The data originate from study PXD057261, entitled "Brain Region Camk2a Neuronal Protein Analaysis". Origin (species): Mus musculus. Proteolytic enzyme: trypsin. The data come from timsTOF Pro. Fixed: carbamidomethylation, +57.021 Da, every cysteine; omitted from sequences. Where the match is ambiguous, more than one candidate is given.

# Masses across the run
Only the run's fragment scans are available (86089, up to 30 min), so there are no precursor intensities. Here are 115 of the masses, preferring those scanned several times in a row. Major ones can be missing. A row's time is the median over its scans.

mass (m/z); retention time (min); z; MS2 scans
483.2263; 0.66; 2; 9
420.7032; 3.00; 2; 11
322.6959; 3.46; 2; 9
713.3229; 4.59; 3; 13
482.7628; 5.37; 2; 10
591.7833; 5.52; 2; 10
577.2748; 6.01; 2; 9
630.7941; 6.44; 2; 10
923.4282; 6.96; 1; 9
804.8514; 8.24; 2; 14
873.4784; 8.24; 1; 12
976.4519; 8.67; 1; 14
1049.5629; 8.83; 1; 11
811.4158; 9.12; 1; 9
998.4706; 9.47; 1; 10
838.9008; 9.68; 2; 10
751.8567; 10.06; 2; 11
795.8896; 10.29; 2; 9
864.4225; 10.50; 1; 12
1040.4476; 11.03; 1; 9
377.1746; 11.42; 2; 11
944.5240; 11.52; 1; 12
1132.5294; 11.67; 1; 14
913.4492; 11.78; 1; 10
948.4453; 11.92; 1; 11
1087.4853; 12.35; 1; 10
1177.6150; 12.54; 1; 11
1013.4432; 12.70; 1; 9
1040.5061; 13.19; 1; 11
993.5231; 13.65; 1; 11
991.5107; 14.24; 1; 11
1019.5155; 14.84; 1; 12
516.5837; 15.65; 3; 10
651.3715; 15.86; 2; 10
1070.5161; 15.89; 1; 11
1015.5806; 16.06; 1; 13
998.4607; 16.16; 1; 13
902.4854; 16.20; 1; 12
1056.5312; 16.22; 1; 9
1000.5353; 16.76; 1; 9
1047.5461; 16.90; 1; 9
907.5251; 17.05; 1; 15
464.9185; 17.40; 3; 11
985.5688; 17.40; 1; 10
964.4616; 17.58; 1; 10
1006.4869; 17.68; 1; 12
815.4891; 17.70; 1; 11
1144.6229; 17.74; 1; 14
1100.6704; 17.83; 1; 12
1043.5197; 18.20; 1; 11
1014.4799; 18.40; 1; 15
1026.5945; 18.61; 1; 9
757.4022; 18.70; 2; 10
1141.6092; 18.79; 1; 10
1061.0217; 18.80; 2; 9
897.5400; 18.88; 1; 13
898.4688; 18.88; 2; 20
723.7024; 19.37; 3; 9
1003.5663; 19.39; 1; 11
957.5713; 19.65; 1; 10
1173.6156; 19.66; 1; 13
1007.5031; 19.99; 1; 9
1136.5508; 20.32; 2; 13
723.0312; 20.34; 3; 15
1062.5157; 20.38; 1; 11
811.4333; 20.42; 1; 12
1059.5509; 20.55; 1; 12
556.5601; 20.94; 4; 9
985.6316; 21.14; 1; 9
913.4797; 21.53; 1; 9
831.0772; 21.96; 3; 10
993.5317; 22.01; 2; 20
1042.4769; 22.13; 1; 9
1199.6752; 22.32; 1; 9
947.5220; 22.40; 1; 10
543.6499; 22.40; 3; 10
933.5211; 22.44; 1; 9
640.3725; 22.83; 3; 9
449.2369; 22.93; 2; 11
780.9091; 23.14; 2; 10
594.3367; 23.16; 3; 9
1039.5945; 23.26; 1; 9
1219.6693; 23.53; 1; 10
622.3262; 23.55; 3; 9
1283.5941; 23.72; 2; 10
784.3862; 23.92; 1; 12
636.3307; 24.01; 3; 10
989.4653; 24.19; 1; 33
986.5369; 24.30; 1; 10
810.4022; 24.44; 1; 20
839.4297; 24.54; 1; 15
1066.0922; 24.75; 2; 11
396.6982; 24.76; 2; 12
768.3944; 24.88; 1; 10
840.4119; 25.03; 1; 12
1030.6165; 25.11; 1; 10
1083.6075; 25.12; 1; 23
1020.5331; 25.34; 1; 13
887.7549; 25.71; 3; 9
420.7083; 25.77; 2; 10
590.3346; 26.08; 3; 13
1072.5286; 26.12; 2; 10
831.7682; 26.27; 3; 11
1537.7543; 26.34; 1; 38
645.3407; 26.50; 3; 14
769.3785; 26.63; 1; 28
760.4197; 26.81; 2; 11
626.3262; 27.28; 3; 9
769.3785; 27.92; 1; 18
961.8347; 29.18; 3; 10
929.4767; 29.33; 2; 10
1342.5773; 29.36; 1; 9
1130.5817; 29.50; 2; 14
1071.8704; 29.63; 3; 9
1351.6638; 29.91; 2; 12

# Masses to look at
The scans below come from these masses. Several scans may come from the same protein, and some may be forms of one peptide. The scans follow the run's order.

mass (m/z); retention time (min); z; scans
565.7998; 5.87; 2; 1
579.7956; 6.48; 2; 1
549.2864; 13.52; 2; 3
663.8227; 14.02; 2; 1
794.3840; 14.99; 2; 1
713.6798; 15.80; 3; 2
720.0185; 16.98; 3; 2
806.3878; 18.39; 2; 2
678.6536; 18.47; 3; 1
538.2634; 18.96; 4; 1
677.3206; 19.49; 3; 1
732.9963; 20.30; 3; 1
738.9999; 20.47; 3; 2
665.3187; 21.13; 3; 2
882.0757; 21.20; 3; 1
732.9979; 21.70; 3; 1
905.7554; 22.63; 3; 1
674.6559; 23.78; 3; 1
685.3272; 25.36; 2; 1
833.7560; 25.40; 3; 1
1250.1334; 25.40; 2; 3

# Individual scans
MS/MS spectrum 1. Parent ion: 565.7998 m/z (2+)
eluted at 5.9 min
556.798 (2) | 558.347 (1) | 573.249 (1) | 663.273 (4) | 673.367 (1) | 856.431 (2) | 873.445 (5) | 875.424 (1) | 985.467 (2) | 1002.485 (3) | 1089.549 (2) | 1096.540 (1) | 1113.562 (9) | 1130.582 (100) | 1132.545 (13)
Hits:
  KEAEDNLRR (prob. 90%)
Source protein: Asparagine--tRNA ligase, cytoplasmic (Nars1, Q8BP47)
Fragment matches: 1130.582 (precursor) | 873.445 (y7) | 1002.485 (y8) | 985.467 (y8-NH3) | 558.347 (y4) | 573.249 (b5) | 673.367 (y5)

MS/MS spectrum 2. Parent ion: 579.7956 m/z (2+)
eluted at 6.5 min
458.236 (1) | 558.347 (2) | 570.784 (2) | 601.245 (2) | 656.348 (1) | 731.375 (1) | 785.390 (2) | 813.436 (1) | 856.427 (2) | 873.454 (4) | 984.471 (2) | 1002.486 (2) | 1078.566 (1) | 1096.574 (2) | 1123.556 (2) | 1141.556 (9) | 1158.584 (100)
Hits:
  (fo)-KEAEDNLRR (prob. 40%)
Source protein: Asparagine--tRNA ligase, cytoplasmic (Nars1, Q8BP47), if the peptide is right
Fragment matches: 1158.584 (precursor) | 873.454 (y7) | 558.347 (y4) | 1002.486 (y8) | 984.471 (b8) | 570.784 (precursor-H2O^2) | 785.390 (y6-NH3) | 601.245 (b5) | 856.427 (y7-NH3) | 656.348 (y5-NH3)

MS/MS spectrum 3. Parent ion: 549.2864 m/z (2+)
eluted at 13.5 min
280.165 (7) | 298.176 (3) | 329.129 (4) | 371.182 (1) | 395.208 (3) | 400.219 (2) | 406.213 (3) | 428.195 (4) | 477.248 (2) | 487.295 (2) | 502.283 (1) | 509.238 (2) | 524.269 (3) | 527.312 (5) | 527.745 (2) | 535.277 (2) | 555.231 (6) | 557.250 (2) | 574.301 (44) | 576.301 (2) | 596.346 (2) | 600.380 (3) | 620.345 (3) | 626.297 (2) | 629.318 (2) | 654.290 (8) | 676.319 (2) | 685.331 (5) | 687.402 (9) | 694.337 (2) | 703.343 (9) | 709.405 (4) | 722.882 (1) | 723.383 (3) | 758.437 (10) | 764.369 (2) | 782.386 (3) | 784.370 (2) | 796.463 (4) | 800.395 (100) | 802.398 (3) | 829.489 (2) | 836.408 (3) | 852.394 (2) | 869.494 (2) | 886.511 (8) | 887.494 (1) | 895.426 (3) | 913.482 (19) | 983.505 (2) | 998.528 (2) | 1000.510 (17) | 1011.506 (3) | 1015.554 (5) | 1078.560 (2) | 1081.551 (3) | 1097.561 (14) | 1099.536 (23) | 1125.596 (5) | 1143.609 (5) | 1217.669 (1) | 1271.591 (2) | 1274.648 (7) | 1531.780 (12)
Hits:
  PSLPEPACVK (prob. 99%)
Source protein: Asparagine--tRNA ligase, cytoplasmic (Nars1, Q8BP47)
Fragment matches: 800.395 (y7) | 574.301 (y5) | 913.482 (y8) | 1000.510 (y9) | 1097.561 (precursor) | 703.343 (y6) | 654.290 (int PEPACV) | 280.165 (b3-H2O) | 685.331 (y6-H2O) | 329.129 (int PAC) | 428.195 (int PACV) | 406.213 (y3) | 298.176 (b3) | 524.269 (b5) | 782.386 (y7-H2O) | 477.248 (y4) | 852.394 (b8)

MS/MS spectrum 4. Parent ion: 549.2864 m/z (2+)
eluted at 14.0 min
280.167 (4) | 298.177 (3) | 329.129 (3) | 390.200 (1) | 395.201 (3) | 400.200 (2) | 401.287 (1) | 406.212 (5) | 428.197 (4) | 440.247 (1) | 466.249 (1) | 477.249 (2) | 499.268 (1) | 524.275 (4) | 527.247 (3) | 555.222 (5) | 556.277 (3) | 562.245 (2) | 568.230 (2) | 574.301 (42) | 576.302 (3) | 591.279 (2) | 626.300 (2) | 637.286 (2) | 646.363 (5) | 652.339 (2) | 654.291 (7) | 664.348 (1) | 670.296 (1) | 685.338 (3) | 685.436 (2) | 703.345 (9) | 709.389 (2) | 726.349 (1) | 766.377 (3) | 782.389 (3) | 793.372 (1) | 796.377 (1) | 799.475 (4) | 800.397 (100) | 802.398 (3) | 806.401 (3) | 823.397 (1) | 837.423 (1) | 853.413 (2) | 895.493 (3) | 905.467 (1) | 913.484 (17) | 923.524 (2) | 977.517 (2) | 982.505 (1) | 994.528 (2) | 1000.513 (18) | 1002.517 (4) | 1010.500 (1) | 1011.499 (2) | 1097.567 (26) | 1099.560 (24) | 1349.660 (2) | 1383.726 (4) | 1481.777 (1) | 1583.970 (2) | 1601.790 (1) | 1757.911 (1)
The same precursor as scan 3 and at about the same time. Shared peaks include that scan's b5, y3, y4, y5, y6, y7, y8 and y9.
Hits:
  PSLPEPACVK (prob. 99%)
Source protein: Asparagine--tRNA ligase, cytoplasmic (Nars1, Q8BP47)
Fragment matches: 800.397 (y7) | 574.301 (y5) | 1097.567 (precursor) | 1000.513 (y9) | 913.484 (y8) | 703.345 (y6) | 654.291 (int PEPACV) | 406.212 (y3) | 555.222 (int PEPAC) | 280.167 (b3-H2O) | 524.275 (b5) | 428.197 (int PACV) | 298.177 (b3) | 685.338 (y6-H2O) | 329.129 (int PAC) | 782.389 (y7-H2O) | 477.249 (y4) | 982.505 (y9-H2O)

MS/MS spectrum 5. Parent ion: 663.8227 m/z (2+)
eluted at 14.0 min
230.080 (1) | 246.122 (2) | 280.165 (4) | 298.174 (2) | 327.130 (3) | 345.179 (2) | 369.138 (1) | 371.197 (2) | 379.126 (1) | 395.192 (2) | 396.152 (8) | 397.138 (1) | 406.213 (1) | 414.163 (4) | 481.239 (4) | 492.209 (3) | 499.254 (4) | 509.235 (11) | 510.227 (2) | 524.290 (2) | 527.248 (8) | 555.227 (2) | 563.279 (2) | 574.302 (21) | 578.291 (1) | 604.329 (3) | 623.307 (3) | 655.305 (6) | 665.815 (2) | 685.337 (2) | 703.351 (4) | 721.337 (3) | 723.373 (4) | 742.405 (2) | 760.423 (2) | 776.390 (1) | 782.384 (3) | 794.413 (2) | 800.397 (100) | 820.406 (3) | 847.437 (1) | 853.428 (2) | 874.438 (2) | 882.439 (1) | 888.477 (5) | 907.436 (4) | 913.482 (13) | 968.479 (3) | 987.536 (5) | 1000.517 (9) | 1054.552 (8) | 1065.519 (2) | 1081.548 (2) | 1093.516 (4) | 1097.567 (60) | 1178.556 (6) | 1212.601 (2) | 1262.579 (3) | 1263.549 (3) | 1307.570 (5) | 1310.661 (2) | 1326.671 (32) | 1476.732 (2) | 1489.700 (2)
Compared with scan 3, the neutral mass is about 229.07 Da heavier. The peaks in common include scan 3's y3, y5, y6, y7, y8 and y9. Moved by the same mass: that scan's b3 to 527.248 (b5 here).
Hits:
  NDPSLPEPACVK (prob. 99%)
Source protein: Asparagine--tRNA ligase, cytoplasmic (Nars1, Q8BP47)
Fragment matches: 800.397 (y7) | 1097.567 (y10) | 574.302 (y5) | 913.482 (y8) | 509.235 (b5-H2O) | 1000.517 (y9) | 527.248 (b5) | 396.152 (b4-H2O) | 655.305 (precursor-NH3^2) | 703.351 (y6) | 414.163 (b4) | 499.254 (a5) | 782.384 (y7-H2O) | 327.130 (b3) | 1212.601 (y11) | 555.227 (int PEPAC) | 685.337 (y6-H2O) | 510.227 (b5-NH3) | 395.192 (int PEPA) | 230.080 (b2) | 406.213 (y3) | 397.138 (b4-NH3)

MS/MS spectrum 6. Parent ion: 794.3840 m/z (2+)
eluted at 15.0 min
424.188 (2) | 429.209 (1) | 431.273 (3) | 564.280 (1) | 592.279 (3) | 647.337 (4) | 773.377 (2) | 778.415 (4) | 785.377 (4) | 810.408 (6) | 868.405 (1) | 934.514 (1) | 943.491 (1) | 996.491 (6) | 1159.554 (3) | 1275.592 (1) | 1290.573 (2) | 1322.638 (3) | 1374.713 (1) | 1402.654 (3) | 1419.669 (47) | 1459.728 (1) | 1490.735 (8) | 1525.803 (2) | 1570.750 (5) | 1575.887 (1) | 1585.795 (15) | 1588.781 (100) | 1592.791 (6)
Hits:
  PAPYYWYTDQRK (prob. 99%)
Source protein: Asparagine--tRNA ligase, cytoplasmic (Nars1, Q8BP47)
Fragment matches: 1419.669 (y10) | 1490.735 (y11) | 810.408 (y6) | 996.491 (y7) | 647.337 (y5) | 785.377 (precursor-H2O^2) | 1402.654 (y10-NH3) | 431.273 (y3) | 592.279 (b5) | 1159.554 (y8) | 1322.638 (y9) | 424.188 (int PYY) | 564.280 (a5) | 429.209 (b4)

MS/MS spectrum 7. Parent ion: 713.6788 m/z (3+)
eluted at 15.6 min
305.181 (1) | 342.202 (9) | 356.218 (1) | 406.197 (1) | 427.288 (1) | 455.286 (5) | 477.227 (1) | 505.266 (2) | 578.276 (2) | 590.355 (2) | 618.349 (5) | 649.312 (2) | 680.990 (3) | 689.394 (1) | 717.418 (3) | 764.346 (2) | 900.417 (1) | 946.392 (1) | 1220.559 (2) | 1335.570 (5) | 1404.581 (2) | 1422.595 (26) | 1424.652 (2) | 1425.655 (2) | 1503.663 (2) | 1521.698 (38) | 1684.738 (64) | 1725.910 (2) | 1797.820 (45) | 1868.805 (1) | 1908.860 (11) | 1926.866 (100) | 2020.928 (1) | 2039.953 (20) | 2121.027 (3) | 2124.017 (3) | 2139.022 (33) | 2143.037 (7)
Hits:
  VLELYVSDREGNDATGDGTK (prob. 99%)
Source protein: a variant or close relative of Asparagine--tRNA ligase, cytoplasmic (Nars1, Q8BP47)
Fragment matches: 1926.866 (y18) | 1684.738 (y16) | 1797.820 (y17) | 2139.022 (precursor) | 1422.595 (y14) | 2039.953 (y19) | 1908.860 (y18-H2O) | 342.202 (b3) | 455.286 (b4) | 1335.570 (y13) | 618.349 (b5) | 717.418 (b6) | 590.355 (a5) | 578.276 (y6) | 649.312 (y7) | 1404.581 (y14-H2O) | 505.266 (int ELYV) | 764.346 (y8) | 1220.559 (y12) | 1503.663 (y15-H2O) | 427.288 (a4) | 477.227 (y5) | 305.181 (y3) | 356.218 (int LEL) | 406.197 (int ELY)

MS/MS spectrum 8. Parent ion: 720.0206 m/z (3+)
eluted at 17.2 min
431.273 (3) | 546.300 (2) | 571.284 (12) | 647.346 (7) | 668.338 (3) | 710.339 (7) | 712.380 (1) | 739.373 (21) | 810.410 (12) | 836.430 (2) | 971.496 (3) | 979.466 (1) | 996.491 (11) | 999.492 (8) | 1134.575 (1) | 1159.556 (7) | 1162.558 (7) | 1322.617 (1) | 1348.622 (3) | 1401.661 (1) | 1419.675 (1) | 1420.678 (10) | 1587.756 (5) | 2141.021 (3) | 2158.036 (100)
Against scan 6, the neutral mass is about 570.29 Da heavier. The peaks in common include scan 6's y3, y5, y6, y7, y8, y9 and y10. Shifted by that mass: that scan's b4 to 999.492 (b9 here), b5 to 1162.558 (b10 here).
Hits:
  REGIDPAPYYWYTDQRK (prob. 99%)
Source protein: Asparagine--tRNA ligase, cytoplasmic (Nars1, Q8BP47)
Fragment matches: 2158.036 (precursor) | 739.373 (b7) | 571.284 (b5) | 810.410 (y6) | 996.491 (y7) | 999.492 (b9) | 647.346 (y5) | 1159.556 (y8) | 710.339 (y10^2) | 1162.558 (b10) | 1587.756 (y12) | 1348.622 (b11) | 971.496 (a9) | 668.338 (b6) | 431.273 (y3) | 836.430 (b8) | 546.300 (y4) | 1322.617 (y9) | 1401.661 (y10-H2O) | 979.466 (y7-NH3) | 1419.675 (y10)

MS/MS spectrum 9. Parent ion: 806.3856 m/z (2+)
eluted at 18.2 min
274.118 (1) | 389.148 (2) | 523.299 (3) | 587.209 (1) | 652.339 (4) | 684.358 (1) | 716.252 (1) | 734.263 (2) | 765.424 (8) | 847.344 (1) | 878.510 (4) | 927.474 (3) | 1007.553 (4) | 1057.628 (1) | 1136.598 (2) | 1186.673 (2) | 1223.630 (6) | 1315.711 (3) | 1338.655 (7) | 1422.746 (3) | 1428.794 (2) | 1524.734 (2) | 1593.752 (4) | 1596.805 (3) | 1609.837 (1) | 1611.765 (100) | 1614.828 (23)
Hits:
  SWDSEEILEGYKR (prob. 99%)
Source protein: Asparagine--tRNA ligase, cytoplasmic (Nars1, Q8BP47)
Fragment matches: 1611.765 (precursor) | 765.424 (y6) | 1338.655 (y11) | 1223.630 (y10) | 1007.553 (y8) | 652.339 (y5) | 878.510 (y7) | 523.299 (y4) | 734.263 (b6) | 1136.598 (y9) | 389.148 (b3) | 1524.734 (y12) | 847.344 (b7) | 587.209 (b5-H2O) | 716.252 (b6-H2O) | 274.118 (b2)

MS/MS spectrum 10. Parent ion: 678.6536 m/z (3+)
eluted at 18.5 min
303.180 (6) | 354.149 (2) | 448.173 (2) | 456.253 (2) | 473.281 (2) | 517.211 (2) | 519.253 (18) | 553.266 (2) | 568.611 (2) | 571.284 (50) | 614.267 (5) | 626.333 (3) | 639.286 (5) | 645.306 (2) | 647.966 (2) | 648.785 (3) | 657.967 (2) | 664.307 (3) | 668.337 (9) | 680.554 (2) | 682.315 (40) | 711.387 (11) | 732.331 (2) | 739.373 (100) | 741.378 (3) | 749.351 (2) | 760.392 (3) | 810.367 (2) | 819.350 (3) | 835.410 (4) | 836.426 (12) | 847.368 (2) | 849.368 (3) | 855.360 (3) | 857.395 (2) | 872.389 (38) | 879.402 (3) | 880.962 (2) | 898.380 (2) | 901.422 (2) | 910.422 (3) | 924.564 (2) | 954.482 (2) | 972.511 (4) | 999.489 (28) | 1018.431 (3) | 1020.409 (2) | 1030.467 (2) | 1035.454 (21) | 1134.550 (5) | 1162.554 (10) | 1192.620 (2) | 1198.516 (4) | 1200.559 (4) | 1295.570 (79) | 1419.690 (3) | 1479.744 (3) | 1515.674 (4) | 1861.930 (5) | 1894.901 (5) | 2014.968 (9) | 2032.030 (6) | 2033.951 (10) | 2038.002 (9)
Relative to scan 8, this peptide measures about 124.10 Da lighter. Recurring here: that scan's b5, b6, b7, b8, b9 and b10. Shifted by that mass: that scan's y7 to 872.389 (y6 here), y8 to 1035.454 (y7 here), y9 to 1198.516 (y8 here), y10 to 1295.570 (y9 here).
Hits:
  REGIDPAPYYW(kyn)YTDQR (prob. 90%)
Source protein: Asparagine--tRNA ligase, cytoplasmic (Nars1, Q8BP47)
Fragment matches: 739.373 (b7) | 1295.570 (y9) | 571.284 (b5) | 682.315 (y5) | 872.389 (y6) | 999.489 (b9) | 1035.454 (y7) | 519.253 (y4) | 836.426 (b8) | 1162.554 (b10) | 668.337 (b6) | 303.180 (y2) | 1134.550 (a10) | 639.286 (y9-H2O^2) | 1198.516 (y8) | 855.360 (y6-NH3) | 664.307 (y5-H2O) | 1018.431 (y7-NH3) | 456.253 (b4) | 517.211 (int YYW(kyn)) | 732.331 (y11^2)

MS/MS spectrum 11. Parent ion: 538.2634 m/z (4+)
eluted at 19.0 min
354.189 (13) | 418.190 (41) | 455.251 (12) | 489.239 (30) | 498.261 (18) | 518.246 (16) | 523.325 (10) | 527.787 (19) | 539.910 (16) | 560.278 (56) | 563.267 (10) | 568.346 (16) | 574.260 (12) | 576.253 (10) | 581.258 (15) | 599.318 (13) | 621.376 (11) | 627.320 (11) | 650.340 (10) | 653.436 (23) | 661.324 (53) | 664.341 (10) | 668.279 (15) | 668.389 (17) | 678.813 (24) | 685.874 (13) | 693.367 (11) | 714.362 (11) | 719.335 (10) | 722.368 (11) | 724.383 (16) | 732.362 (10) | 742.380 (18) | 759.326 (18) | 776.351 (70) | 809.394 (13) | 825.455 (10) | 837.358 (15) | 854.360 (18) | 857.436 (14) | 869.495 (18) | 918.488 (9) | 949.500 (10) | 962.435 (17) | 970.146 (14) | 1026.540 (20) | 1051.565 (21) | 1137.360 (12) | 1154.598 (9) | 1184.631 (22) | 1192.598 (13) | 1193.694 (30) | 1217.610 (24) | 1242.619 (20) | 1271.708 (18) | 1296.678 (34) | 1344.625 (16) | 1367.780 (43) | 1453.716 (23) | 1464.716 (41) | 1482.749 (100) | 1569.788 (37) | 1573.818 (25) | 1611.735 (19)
Hits:
  RM(ox)NYSDAIEWLKEHDVK (prob. 90%)
Source protein: Asparagine--tRNA ligase, cytoplasmic (Nars1, Q8BP47)
Fragment matches: 1482.749 (y12) | 418.190 (b3) | 1569.788 (y13) | 1296.678 (y10) | 527.787 (y8^2) | 498.261 (y4) | 854.360 (b7) | 581.258 (b4) | 668.279 (b5) | 354.189 (b3-CH4SO) | 627.320 (y5)

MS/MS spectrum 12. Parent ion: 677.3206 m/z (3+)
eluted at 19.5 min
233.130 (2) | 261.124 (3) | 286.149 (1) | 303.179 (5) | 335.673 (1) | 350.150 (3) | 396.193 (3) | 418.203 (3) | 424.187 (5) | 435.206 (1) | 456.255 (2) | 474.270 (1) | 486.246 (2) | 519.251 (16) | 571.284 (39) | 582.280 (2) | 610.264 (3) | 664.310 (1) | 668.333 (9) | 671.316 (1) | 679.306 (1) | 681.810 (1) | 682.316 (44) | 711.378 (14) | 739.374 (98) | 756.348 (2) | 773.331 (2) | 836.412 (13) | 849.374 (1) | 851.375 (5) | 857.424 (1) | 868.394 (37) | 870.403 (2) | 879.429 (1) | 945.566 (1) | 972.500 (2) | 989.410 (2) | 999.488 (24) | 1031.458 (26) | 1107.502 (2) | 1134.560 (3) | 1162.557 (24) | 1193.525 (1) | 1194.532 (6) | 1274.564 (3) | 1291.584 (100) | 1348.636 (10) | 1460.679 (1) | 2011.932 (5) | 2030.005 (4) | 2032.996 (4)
Compared with scan 10, the neutral mass is about 4.00 Da lighter. The peaks in common include scan 10's b6, b7, b8, b9, b10, y2, y4 and y5. Moved by the same mass: scan 10's y6 to 868.394, y7 to 1031.458, y8 to 1194.532, y9 to 1291.584.
Hits:
  REGIDPAPYYWYTDQR (prob. 99%)
Source protein: Asparagine--tRNA ligase, cytoplasmic (Nars1, Q8BP47)
Fragment matches: 1291.584 (y9) | 739.374 (b7) | 682.316 (y5) | 571.284 (b5) | 868.394 (y6) | 1031.458 (y7) | 1162.557 (b10) | 999.488 (b9) | 519.251 (y4) | 711.378 (a7) | 836.412 (b8) | 1348.636 (b11) | 668.333 (b6) | 1194.532 (y8) | 303.179 (y2) | 851.375 (y6-NH3) | 424.187 (int PYY) | 1274.564 (y9-NH3) | 1134.560 (a10) | 610.264 (int PYYW) | 350.150 (int YW) | 261.124 (int PY) | 418.203 (y3) | 456.255 (b4) | 233.130 (int PY-CO) | 756.348 (b12^2) | 773.331 (int PYYWY) | 671.316 (precursor-H2O^3) | 664.310 (y5-H2O) | 681.810 (y10^2) | 286.149 (b2)

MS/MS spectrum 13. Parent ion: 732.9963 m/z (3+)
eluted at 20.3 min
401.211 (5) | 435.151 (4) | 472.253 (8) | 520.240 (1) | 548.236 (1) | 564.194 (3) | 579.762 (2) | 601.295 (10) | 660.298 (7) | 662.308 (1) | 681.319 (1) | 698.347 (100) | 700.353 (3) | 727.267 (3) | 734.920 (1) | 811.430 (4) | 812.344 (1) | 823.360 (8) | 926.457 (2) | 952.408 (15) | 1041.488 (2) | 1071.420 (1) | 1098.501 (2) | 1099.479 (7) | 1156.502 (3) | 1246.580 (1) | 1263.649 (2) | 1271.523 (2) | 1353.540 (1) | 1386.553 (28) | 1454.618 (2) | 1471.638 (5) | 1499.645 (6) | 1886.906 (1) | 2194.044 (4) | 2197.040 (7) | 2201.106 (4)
Hits:
  KED(-h2o)GTFYEFGDDIPEAPER (prob. 40%)
  KEDGT(-h2o)FYEFGDDIPEAPER (prob. 35%)
  KE(-h2o)DGTFYEFGDDIPEAPER (prob. 15%)
Same sequence; the site is what is uncertain.
Source protein: Asparagine--tRNA ligase, cytoplasmic (Nars1, Q8BP47)
Fragment matches, taking the likeliest candidate: 698.347 (y6) | 1386.553 (b12) | 952.408 (b8) | 601.295 (y5) | 472.253 (y4) | 823.360 (b7) | 1099.479 (b9) | 660.298 (b6) | 1499.645 (b13) | 1471.638 (a13) | 401.211 (y3) | 435.151 (int FGDD) | 811.430 (y7) | 1156.502 (b10) | 1271.523 (b11) | 1041.488 (y9) | 1098.501 (y10) | 926.457 (y8) | 681.319 (y6-NH3)

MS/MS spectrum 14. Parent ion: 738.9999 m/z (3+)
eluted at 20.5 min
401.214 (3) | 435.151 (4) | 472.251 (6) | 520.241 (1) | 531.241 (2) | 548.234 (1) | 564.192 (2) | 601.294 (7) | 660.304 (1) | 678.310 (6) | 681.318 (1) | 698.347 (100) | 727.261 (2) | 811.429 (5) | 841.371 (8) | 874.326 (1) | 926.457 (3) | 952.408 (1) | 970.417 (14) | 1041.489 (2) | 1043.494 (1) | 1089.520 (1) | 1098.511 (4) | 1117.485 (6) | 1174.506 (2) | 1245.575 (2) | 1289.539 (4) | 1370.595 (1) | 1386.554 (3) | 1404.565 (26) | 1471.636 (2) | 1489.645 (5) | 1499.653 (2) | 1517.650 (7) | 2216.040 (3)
Hits:
  KEDGTFYEFGDDIPEAPER (prob. 99%)
Source protein: Asparagine--tRNA ligase, cytoplasmic (Nars1, Q8BP47)
Fragment matches: 698.347 (y6) | 1404.565 (b12) | 970.417 (b8) | 841.371 (b7) | 1517.650 (b13) | 601.294 (y5) | 472.251 (y4) | 678.310 (b6) | 1117.485 (b9) | 1489.645 (a13) | 811.429 (y7) | 435.151 (int FGDD) | 1098.511 (y10) | 1289.539 (b11) | 401.214 (y3) | 926.457 (y8) | 1386.554 (b12-H2O) | 1174.506 (b10) | 1245.575 (y11) | 531.241 (b5) | 1041.489 (y9) | 952.408 (b8-H2O) | 681.318 (y6-NH3) | 660.304 (b6-H2O)

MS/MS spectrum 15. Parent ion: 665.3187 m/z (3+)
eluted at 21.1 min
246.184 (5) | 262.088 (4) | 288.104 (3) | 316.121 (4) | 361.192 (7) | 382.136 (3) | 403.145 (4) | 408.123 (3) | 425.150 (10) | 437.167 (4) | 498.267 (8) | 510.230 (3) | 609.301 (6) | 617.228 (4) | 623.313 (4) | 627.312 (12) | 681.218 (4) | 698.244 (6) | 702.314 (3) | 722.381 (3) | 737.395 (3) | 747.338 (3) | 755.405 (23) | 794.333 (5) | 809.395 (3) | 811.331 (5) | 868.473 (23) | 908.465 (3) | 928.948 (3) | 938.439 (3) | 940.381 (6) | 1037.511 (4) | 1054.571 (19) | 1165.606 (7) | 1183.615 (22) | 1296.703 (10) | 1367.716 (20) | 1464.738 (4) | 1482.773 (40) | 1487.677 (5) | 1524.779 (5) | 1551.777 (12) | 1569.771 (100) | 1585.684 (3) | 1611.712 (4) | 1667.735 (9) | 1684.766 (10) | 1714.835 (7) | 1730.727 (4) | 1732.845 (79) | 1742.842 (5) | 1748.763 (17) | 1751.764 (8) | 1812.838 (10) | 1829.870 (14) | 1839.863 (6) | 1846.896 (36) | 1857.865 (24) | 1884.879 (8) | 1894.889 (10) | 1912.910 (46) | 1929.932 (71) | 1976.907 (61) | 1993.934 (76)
Against scan 11, this peptide measures about 156.09 Da lighter. Recurring here: that scan's y4, y5, y10, y12 and y13.
Hits:
  M(ox)NYSDAIEWLKEHDVK (prob. 99%)
Source protein: Asparagine--tRNA ligase, cytoplasmic (Nars1, Q8BP47)
Fragment matches: 1569.771 (y13) | 1732.845 (y14) | 1993.934 (precursor) | 1482.773 (y12) | 1846.896 (y15) | 755.405 (y6) | 868.473 (y7) | 1183.615 (y9) | 1367.716 (y11) | 1054.571 (y8) | 1748.763 (b14) | 1829.870 (y15-NH3) | 627.312 (y5) | 1551.777 (y13-H2O) | 425.150 (b3) | 1684.766 (b14-CH4SO) | 1296.703 (y10) | 498.267 (y4) | 1714.835 (y14-H2O) | 1165.606 (y9-H2O) | 609.301 (y5-H2O) | 698.244 (b6) | 940.381 (b8) | 246.184 (y2) | 811.331 (b7) | 262.088 (b2) | 1464.738 (y12-H2O) | 681.218 (b6-NH3) | 1730.727 (b14-H2O) | 437.167 (int YSDA) | 747.338 (b7-CH4SO) | 408.123 (b3-NH3) | 737.395 (y6-H2O) | 382.136 (int EHD) | 510.230 (int KEHD)

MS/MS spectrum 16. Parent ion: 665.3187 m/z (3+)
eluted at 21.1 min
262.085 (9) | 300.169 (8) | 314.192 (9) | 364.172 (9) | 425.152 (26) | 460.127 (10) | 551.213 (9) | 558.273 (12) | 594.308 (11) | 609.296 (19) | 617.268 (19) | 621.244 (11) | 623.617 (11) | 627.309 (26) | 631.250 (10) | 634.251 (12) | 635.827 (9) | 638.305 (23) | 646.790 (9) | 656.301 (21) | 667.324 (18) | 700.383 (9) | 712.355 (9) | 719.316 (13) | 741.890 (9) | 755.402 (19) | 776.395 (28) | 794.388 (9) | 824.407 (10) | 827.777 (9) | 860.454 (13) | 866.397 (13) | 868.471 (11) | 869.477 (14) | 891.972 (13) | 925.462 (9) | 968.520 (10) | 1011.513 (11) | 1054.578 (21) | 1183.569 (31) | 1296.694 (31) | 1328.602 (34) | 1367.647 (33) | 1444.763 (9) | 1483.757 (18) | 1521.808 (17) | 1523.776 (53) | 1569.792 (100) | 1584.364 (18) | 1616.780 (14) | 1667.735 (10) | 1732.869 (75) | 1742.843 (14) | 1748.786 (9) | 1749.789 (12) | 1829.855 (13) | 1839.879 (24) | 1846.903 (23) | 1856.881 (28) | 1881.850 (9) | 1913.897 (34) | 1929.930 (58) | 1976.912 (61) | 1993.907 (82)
Same precursor as scan 15 and at about the same time. Shared peaks include that scan's b14, y5, y6, y8, y10, y13, y14 and y15.
Hits:
  M(ox)NYSDAIEWLKEHDVK (prob. 99%)
Source protein: Asparagine--tRNA ligase, cytoplasmic (Nars1, Q8BP47)
Fragment matches: 1569.792 (y13) | 1732.869 (y14) | 1367.647 (b11) | 1296.694 (y10) | 776.395 (y13-H2O^2) | 627.309 (y5) | 425.152 (b3) | 1846.903 (y15) | 1054.578 (y8) | 609.296 (y5-H2O) | 755.402 (y6) | 1829.855 (y15-NH3) | 634.251 (b6-CH4SO) | 1749.789 (b14+i) | 262.085 (b2) | 1748.786 (b14) | 741.890 (y12^2)

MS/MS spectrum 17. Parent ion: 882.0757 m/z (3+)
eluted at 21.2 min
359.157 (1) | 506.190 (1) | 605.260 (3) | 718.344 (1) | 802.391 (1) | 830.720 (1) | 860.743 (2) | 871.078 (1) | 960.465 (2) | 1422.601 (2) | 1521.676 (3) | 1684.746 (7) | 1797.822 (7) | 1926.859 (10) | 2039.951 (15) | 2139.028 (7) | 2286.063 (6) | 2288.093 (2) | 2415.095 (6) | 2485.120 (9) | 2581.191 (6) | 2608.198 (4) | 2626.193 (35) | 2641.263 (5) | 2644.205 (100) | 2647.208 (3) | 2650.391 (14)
Relative to scan 7, the neutral mass is about 505.19 Da heavier. Recurring here: scan 7's y14, y16, y17, y18 and y19. Shifted by that mass: that scan's b4 to 960.465 (b9 here).
Hits:
  GTAEM(ox)VLELYVSDREGNDATGDGTK (prob. 90%)
Source protein: a variant or close relative of Asparagine--tRNA ligase, cytoplasmic (Nars1, Q8BP47)
Fragment matches: 2644.205 (precursor) | 2039.951 (y19) | 1926.859 (y18) | 2139.028 (y20) | 1684.746 (y16) | 1797.822 (y17) | 2286.063 (y21) | 2415.095 (y22) | 1521.676 (y15) | 605.260 (b6) | 1422.601 (y14) | 960.465 (b9) | 860.743 (precursor-CH4SO^3) | 718.344 (b7) | 506.190 (b5) | 359.157 (b4)

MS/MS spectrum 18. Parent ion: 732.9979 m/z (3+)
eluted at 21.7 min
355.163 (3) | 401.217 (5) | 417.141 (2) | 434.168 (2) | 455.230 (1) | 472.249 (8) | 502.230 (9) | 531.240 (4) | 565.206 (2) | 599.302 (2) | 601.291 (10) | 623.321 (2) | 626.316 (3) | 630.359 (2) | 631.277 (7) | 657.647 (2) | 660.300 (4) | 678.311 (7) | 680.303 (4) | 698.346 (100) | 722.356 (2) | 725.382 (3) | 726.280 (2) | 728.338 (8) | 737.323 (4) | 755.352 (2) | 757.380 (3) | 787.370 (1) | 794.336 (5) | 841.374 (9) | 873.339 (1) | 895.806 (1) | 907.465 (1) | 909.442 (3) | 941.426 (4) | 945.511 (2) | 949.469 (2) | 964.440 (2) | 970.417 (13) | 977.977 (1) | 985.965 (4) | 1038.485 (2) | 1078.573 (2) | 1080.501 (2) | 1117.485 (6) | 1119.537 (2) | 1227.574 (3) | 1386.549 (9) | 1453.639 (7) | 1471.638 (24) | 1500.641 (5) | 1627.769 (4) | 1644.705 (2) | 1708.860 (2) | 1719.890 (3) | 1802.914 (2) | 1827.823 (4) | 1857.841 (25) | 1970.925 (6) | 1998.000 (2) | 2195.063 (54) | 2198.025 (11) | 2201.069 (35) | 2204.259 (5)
Against scan 14, the neutral mass is about 18.01 Da lighter. Recurring here: scan 14's b6, b7, b8, b9, y3, y4, y5 and y6. Moved by the same mass: scan 14's b12 to 1386.549, y10 to 1080.501, y11 to 1227.574.
Hits:
  KEDGTFYEFGD(-h2o)DIPEAPER (prob. 60%)
  KEDGTFYEFGDD(-h2o)IPEAPER (prob. 25%)
Same sequence; the site is what is uncertain.
Source protein: Asparagine--tRNA ligase, cytoplasmic (Nars1, Q8BP47)
Fragment matches, taking the likeliest candidate: 698.346 (y6) | 970.417 (b8) | 601.291 (y5) | 1386.549 (b12) | 841.374 (b7) | 472.249 (y4) | 678.311 (b6) | 1117.485 (b9) | 401.217 (y3) | 660.300 (b6-H2O) | 531.240 (b5) | 909.442 (y8-NH3) | 355.163 (b3-H2O) | 1227.574 (y11) | 1080.501 (y10) | 417.141 (int FGD(-h2o)D) | 455.230 (y4-NH3)

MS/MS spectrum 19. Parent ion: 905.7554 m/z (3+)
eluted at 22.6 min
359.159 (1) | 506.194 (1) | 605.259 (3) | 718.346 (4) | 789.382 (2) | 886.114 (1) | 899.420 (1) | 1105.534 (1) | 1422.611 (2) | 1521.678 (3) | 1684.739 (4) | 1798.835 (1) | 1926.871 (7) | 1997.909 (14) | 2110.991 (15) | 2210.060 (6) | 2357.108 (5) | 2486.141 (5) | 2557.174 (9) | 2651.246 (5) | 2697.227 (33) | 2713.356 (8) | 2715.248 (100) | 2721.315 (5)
Hits:
  GTAEM(ox)VLAELYVSDREGNDATGDGTK (prob. 90%)
Source protein: Asparagine--tRNA ligase, cytoplasmic (Nars1, Q8BP47)
Fragment matches: 2715.248 (precursor) | 2110.991 (y20) | 1997.909 (y19) | 2557.174 (y24) | 1926.871 (y18) | 2210.060 (y21) | 2486.141 (y23) | 2357.108 (y22) | 1684.739 (y16) | 718.346 (b7) | 605.259 (b6) | 1521.678 (y15) | 1422.611 (y14) | 789.382 (b8) | 506.194 (b5) | 1105.534 (y21^2) | 899.420 (y17^2) | 359.159 (b4)

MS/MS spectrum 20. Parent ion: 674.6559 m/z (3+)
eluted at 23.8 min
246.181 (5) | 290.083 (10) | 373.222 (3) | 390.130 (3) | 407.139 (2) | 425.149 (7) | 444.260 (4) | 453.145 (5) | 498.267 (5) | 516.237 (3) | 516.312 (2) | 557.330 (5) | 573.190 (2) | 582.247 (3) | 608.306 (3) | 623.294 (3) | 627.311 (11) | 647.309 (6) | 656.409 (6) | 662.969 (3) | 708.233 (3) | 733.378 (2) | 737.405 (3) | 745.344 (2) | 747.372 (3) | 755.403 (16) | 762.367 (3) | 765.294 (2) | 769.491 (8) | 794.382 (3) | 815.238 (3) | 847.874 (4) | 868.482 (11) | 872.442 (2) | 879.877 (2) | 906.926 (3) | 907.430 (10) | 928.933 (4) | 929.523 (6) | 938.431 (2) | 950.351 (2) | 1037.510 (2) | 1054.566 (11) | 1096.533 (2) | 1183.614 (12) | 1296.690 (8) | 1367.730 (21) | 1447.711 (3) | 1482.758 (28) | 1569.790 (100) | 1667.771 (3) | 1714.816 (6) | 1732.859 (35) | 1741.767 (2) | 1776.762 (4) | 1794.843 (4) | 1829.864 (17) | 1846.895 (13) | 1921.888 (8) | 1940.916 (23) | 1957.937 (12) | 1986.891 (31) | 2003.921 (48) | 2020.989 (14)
Relative to scan 15, this peptide measures about 28.01 Da heavier. Recurring here: that scan's y8, y9, y10, y11, y12, y13, y14 and y15. Shifted by that mass: that scan's b14 to 1776.762.
Hits:
  (fo)-M(ox)NYSDAIEWLKEHDVK (prob. 80%)
Source protein: Asparagine--tRNA ligase, cytoplasmic (Nars1, Q8BP47), if the peptide is right
Fragment matches: 1569.790 (y13) | 1732.859 (y14) | 1482.758 (y12) | 1367.730 (y11) | 1829.864 (y15-NH3) | 755.403 (y6) | 1846.895 (y15) | 1183.614 (y9) | 868.482 (y7) | 627.311 (y5) | 1054.566 (y8) | 290.083 (b2) | 1296.690 (y10) | 425.149 (a3) | 1714.816 (y14-H2O) | 453.145 (b3) | 498.267 (y4) | 246.181 (y2) | 1776.762 (b14) | 708.233 (b6-H2O) | 737.405 (y6-H2O) | 879.877 (b14-H2O^2) | 950.351 (b8-H2O) | 733.378 (y12-NH3^2)

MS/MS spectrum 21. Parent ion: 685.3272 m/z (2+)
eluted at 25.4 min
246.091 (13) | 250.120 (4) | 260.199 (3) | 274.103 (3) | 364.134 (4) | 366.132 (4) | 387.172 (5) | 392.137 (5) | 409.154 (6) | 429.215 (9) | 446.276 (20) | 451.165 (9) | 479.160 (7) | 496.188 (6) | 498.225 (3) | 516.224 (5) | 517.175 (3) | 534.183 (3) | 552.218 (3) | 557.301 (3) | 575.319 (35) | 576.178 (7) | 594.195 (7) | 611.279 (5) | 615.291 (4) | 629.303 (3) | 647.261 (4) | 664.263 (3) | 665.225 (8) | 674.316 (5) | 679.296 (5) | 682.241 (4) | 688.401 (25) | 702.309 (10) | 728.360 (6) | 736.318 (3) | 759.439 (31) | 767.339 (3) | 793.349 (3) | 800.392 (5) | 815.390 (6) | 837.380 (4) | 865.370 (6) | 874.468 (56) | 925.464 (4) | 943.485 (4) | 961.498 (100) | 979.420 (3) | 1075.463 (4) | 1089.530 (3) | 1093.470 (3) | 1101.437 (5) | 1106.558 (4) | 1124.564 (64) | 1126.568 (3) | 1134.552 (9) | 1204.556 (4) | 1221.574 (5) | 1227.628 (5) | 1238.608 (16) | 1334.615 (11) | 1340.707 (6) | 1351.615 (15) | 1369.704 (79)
Hits:
  MNYSDAIEWLK (prob. 99%)
Source protein: Asparagine--tRNA ligase, cytoplasmic (Nars1, Q8BP47)
Fragment matches: 961.498 (y8) | 1124.564 (y9) | 874.468 (y7) | 575.319 (y4) | 759.439 (y6) | 688.401 (y5) | 446.276 (y3) | 1238.608 (y10) | 246.091 (b2) | 429.215 (int IEW) | 665.225 (b6-NH3) | 479.160 (b4-NH3) | 409.154 (b3) | 496.188 (b4) | 1221.574 (y10-NH3) | 943.485 (y8-H2O) | 366.132 (int YSD) | 1106.558 (y9-H2O) | 260.199 (y2) | 274.103 (int SDA)

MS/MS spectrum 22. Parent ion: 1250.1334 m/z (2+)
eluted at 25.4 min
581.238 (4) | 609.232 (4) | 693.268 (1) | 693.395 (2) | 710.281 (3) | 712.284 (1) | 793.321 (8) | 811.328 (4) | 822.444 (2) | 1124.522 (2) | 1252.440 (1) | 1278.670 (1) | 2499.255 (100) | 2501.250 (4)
Hits:
  GYCEVTTPTLVQTQVEGGATLFK (prob. 90%)
Source protein: Asparagine--tRNA ligase, cytoplasmic (Nars1, Q8BP47)
Fragment matches: 2499.255 (precursor) | 793.321 (b7-H2O) | 811.328 (b7) | 609.232 (b5) | 581.238 (a5) | 710.281 (b6) | 822.444 (y8) | 693.395 (y7) | 1278.670 (y12)

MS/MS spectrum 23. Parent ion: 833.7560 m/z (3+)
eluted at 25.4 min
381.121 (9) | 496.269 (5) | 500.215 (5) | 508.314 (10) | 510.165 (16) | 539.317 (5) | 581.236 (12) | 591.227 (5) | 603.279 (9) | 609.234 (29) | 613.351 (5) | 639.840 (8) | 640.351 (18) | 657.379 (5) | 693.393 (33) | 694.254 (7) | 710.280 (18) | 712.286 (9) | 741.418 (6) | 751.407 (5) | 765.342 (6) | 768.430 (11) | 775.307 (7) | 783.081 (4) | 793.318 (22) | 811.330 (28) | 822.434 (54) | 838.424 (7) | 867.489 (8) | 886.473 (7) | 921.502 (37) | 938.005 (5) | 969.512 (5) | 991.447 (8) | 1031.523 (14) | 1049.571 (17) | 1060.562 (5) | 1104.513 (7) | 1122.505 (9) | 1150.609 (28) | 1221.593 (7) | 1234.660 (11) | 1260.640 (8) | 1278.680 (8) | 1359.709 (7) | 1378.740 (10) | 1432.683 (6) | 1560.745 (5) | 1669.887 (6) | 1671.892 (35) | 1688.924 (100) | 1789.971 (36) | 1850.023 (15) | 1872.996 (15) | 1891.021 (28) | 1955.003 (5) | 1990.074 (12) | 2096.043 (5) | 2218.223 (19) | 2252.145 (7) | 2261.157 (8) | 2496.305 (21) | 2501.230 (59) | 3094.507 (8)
Same neutral mass as scan 22, in a different charge state and at about the same time. The peaks in common include scan 22's b5, b6, b7, y7, y8 and y12.
Hits:
  GYCEVTTPTLVQTQVEGGATLFK (prob. 99%)
Source protein: Asparagine--tRNA ligase, cytoplasmic (Nars1, Q8BP47)
Fragment matches: 1688.924 (y16) | 822.434 (y8) | 921.502 (y9) | 1789.971 (y17) | 1671.892 (y16-NH3) | 693.393 (y7) | 609.234 (b5) | 811.330 (b7) | 1891.021 (y18) | 1150.609 (y11) | 793.318 (b7-H2O) | 710.280 (b6) | 1049.571 (y10) | 510.165 (b4) | 1872.996 (y18-H2O) | 581.236 (a5) | 1990.074 (y19) | 508.314 (y4) | 381.121 (b3) | 1122.505 (b10) | 639.840 (y12^2) | 1260.640 (y12-H2O) | 1278.680 (y12) | 2261.157 (y21-H2O) | 1221.593 (b11) | 1104.513 (b10-H2O) | 886.473 (y17-H2O^2) | 1359.709 (y13-H2O) | 1432.683 (b13-H2O) | 539.317 (int PTLVQ) | 591.227 (b5-H2O) | 1560.745 (b14-H2O)

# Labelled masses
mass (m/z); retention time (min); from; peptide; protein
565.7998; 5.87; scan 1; KEAEDNLRR; Nars1
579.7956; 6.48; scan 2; (fo)-KEAEDNLRR (only a guess); Nars1, if the peptide is right
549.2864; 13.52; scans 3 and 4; PSLPEPACVK; Nars1
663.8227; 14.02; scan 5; NDPSLPEPACVK; Nars1
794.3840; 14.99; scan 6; PAPYYWYTDQRK; Nars1
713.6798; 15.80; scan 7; VLELYVSDREGNDATGDGTK; a variant or close relative of Nars1
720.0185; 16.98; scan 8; REGIDPAPYYWYTDQRK; Nars1
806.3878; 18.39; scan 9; SWDSEEILEGYKR; Nars1
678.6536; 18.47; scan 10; REGIDPAPYYW(kyn)YTDQR; Nars1
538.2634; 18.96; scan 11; RM(ox)NYSDAIEWLKEHDVK; Nars1
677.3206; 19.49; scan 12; REGIDPAPYYWYTDQR; Nars1
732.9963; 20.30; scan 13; KED(-h2o)GTFYEFGDDIPEAPER (site uncertain); Nars1
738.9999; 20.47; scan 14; KEDGTFYEFGDDIPEAPER; Nars1
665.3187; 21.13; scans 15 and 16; M(ox)NYSDAIEWLKEHDVK; Nars1
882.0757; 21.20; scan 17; GTAEM(ox)VLELYVSDREGNDATGDGTK; a variant or close relative of Nars1
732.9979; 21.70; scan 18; KEDGTFYEFGD(-h2o)DIPEAPER (site uncertain); Nars1
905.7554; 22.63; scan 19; GTAEM(ox)VLAELYVSDREGNDATGDGTK; Nars1
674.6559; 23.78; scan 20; (fo)-M(ox)NYSDAIEWLKEHDVK (uncertain); Nars1, if the peptide is right
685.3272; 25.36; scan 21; MNYSDAIEWLK; Nars1
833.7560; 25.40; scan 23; GYCEVTTPTLVQTQVEGGATLFK; Nars1
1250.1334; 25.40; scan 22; GYCEVTTPTLVQTQVEGGATLFK; Nars1

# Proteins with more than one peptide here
- Scans 1, 3, 4, 5, 6, 7, 8, 9, 10, 11, 12, 13, 14, 15, 16, 17, 18, 19, 21, 22 and 23: 15 peptides of Asparagine--tRNA ligase, cytoplasmic (Nars1, Q8BP47) or of its close relatives. Scans 2 and 20 may belong here too.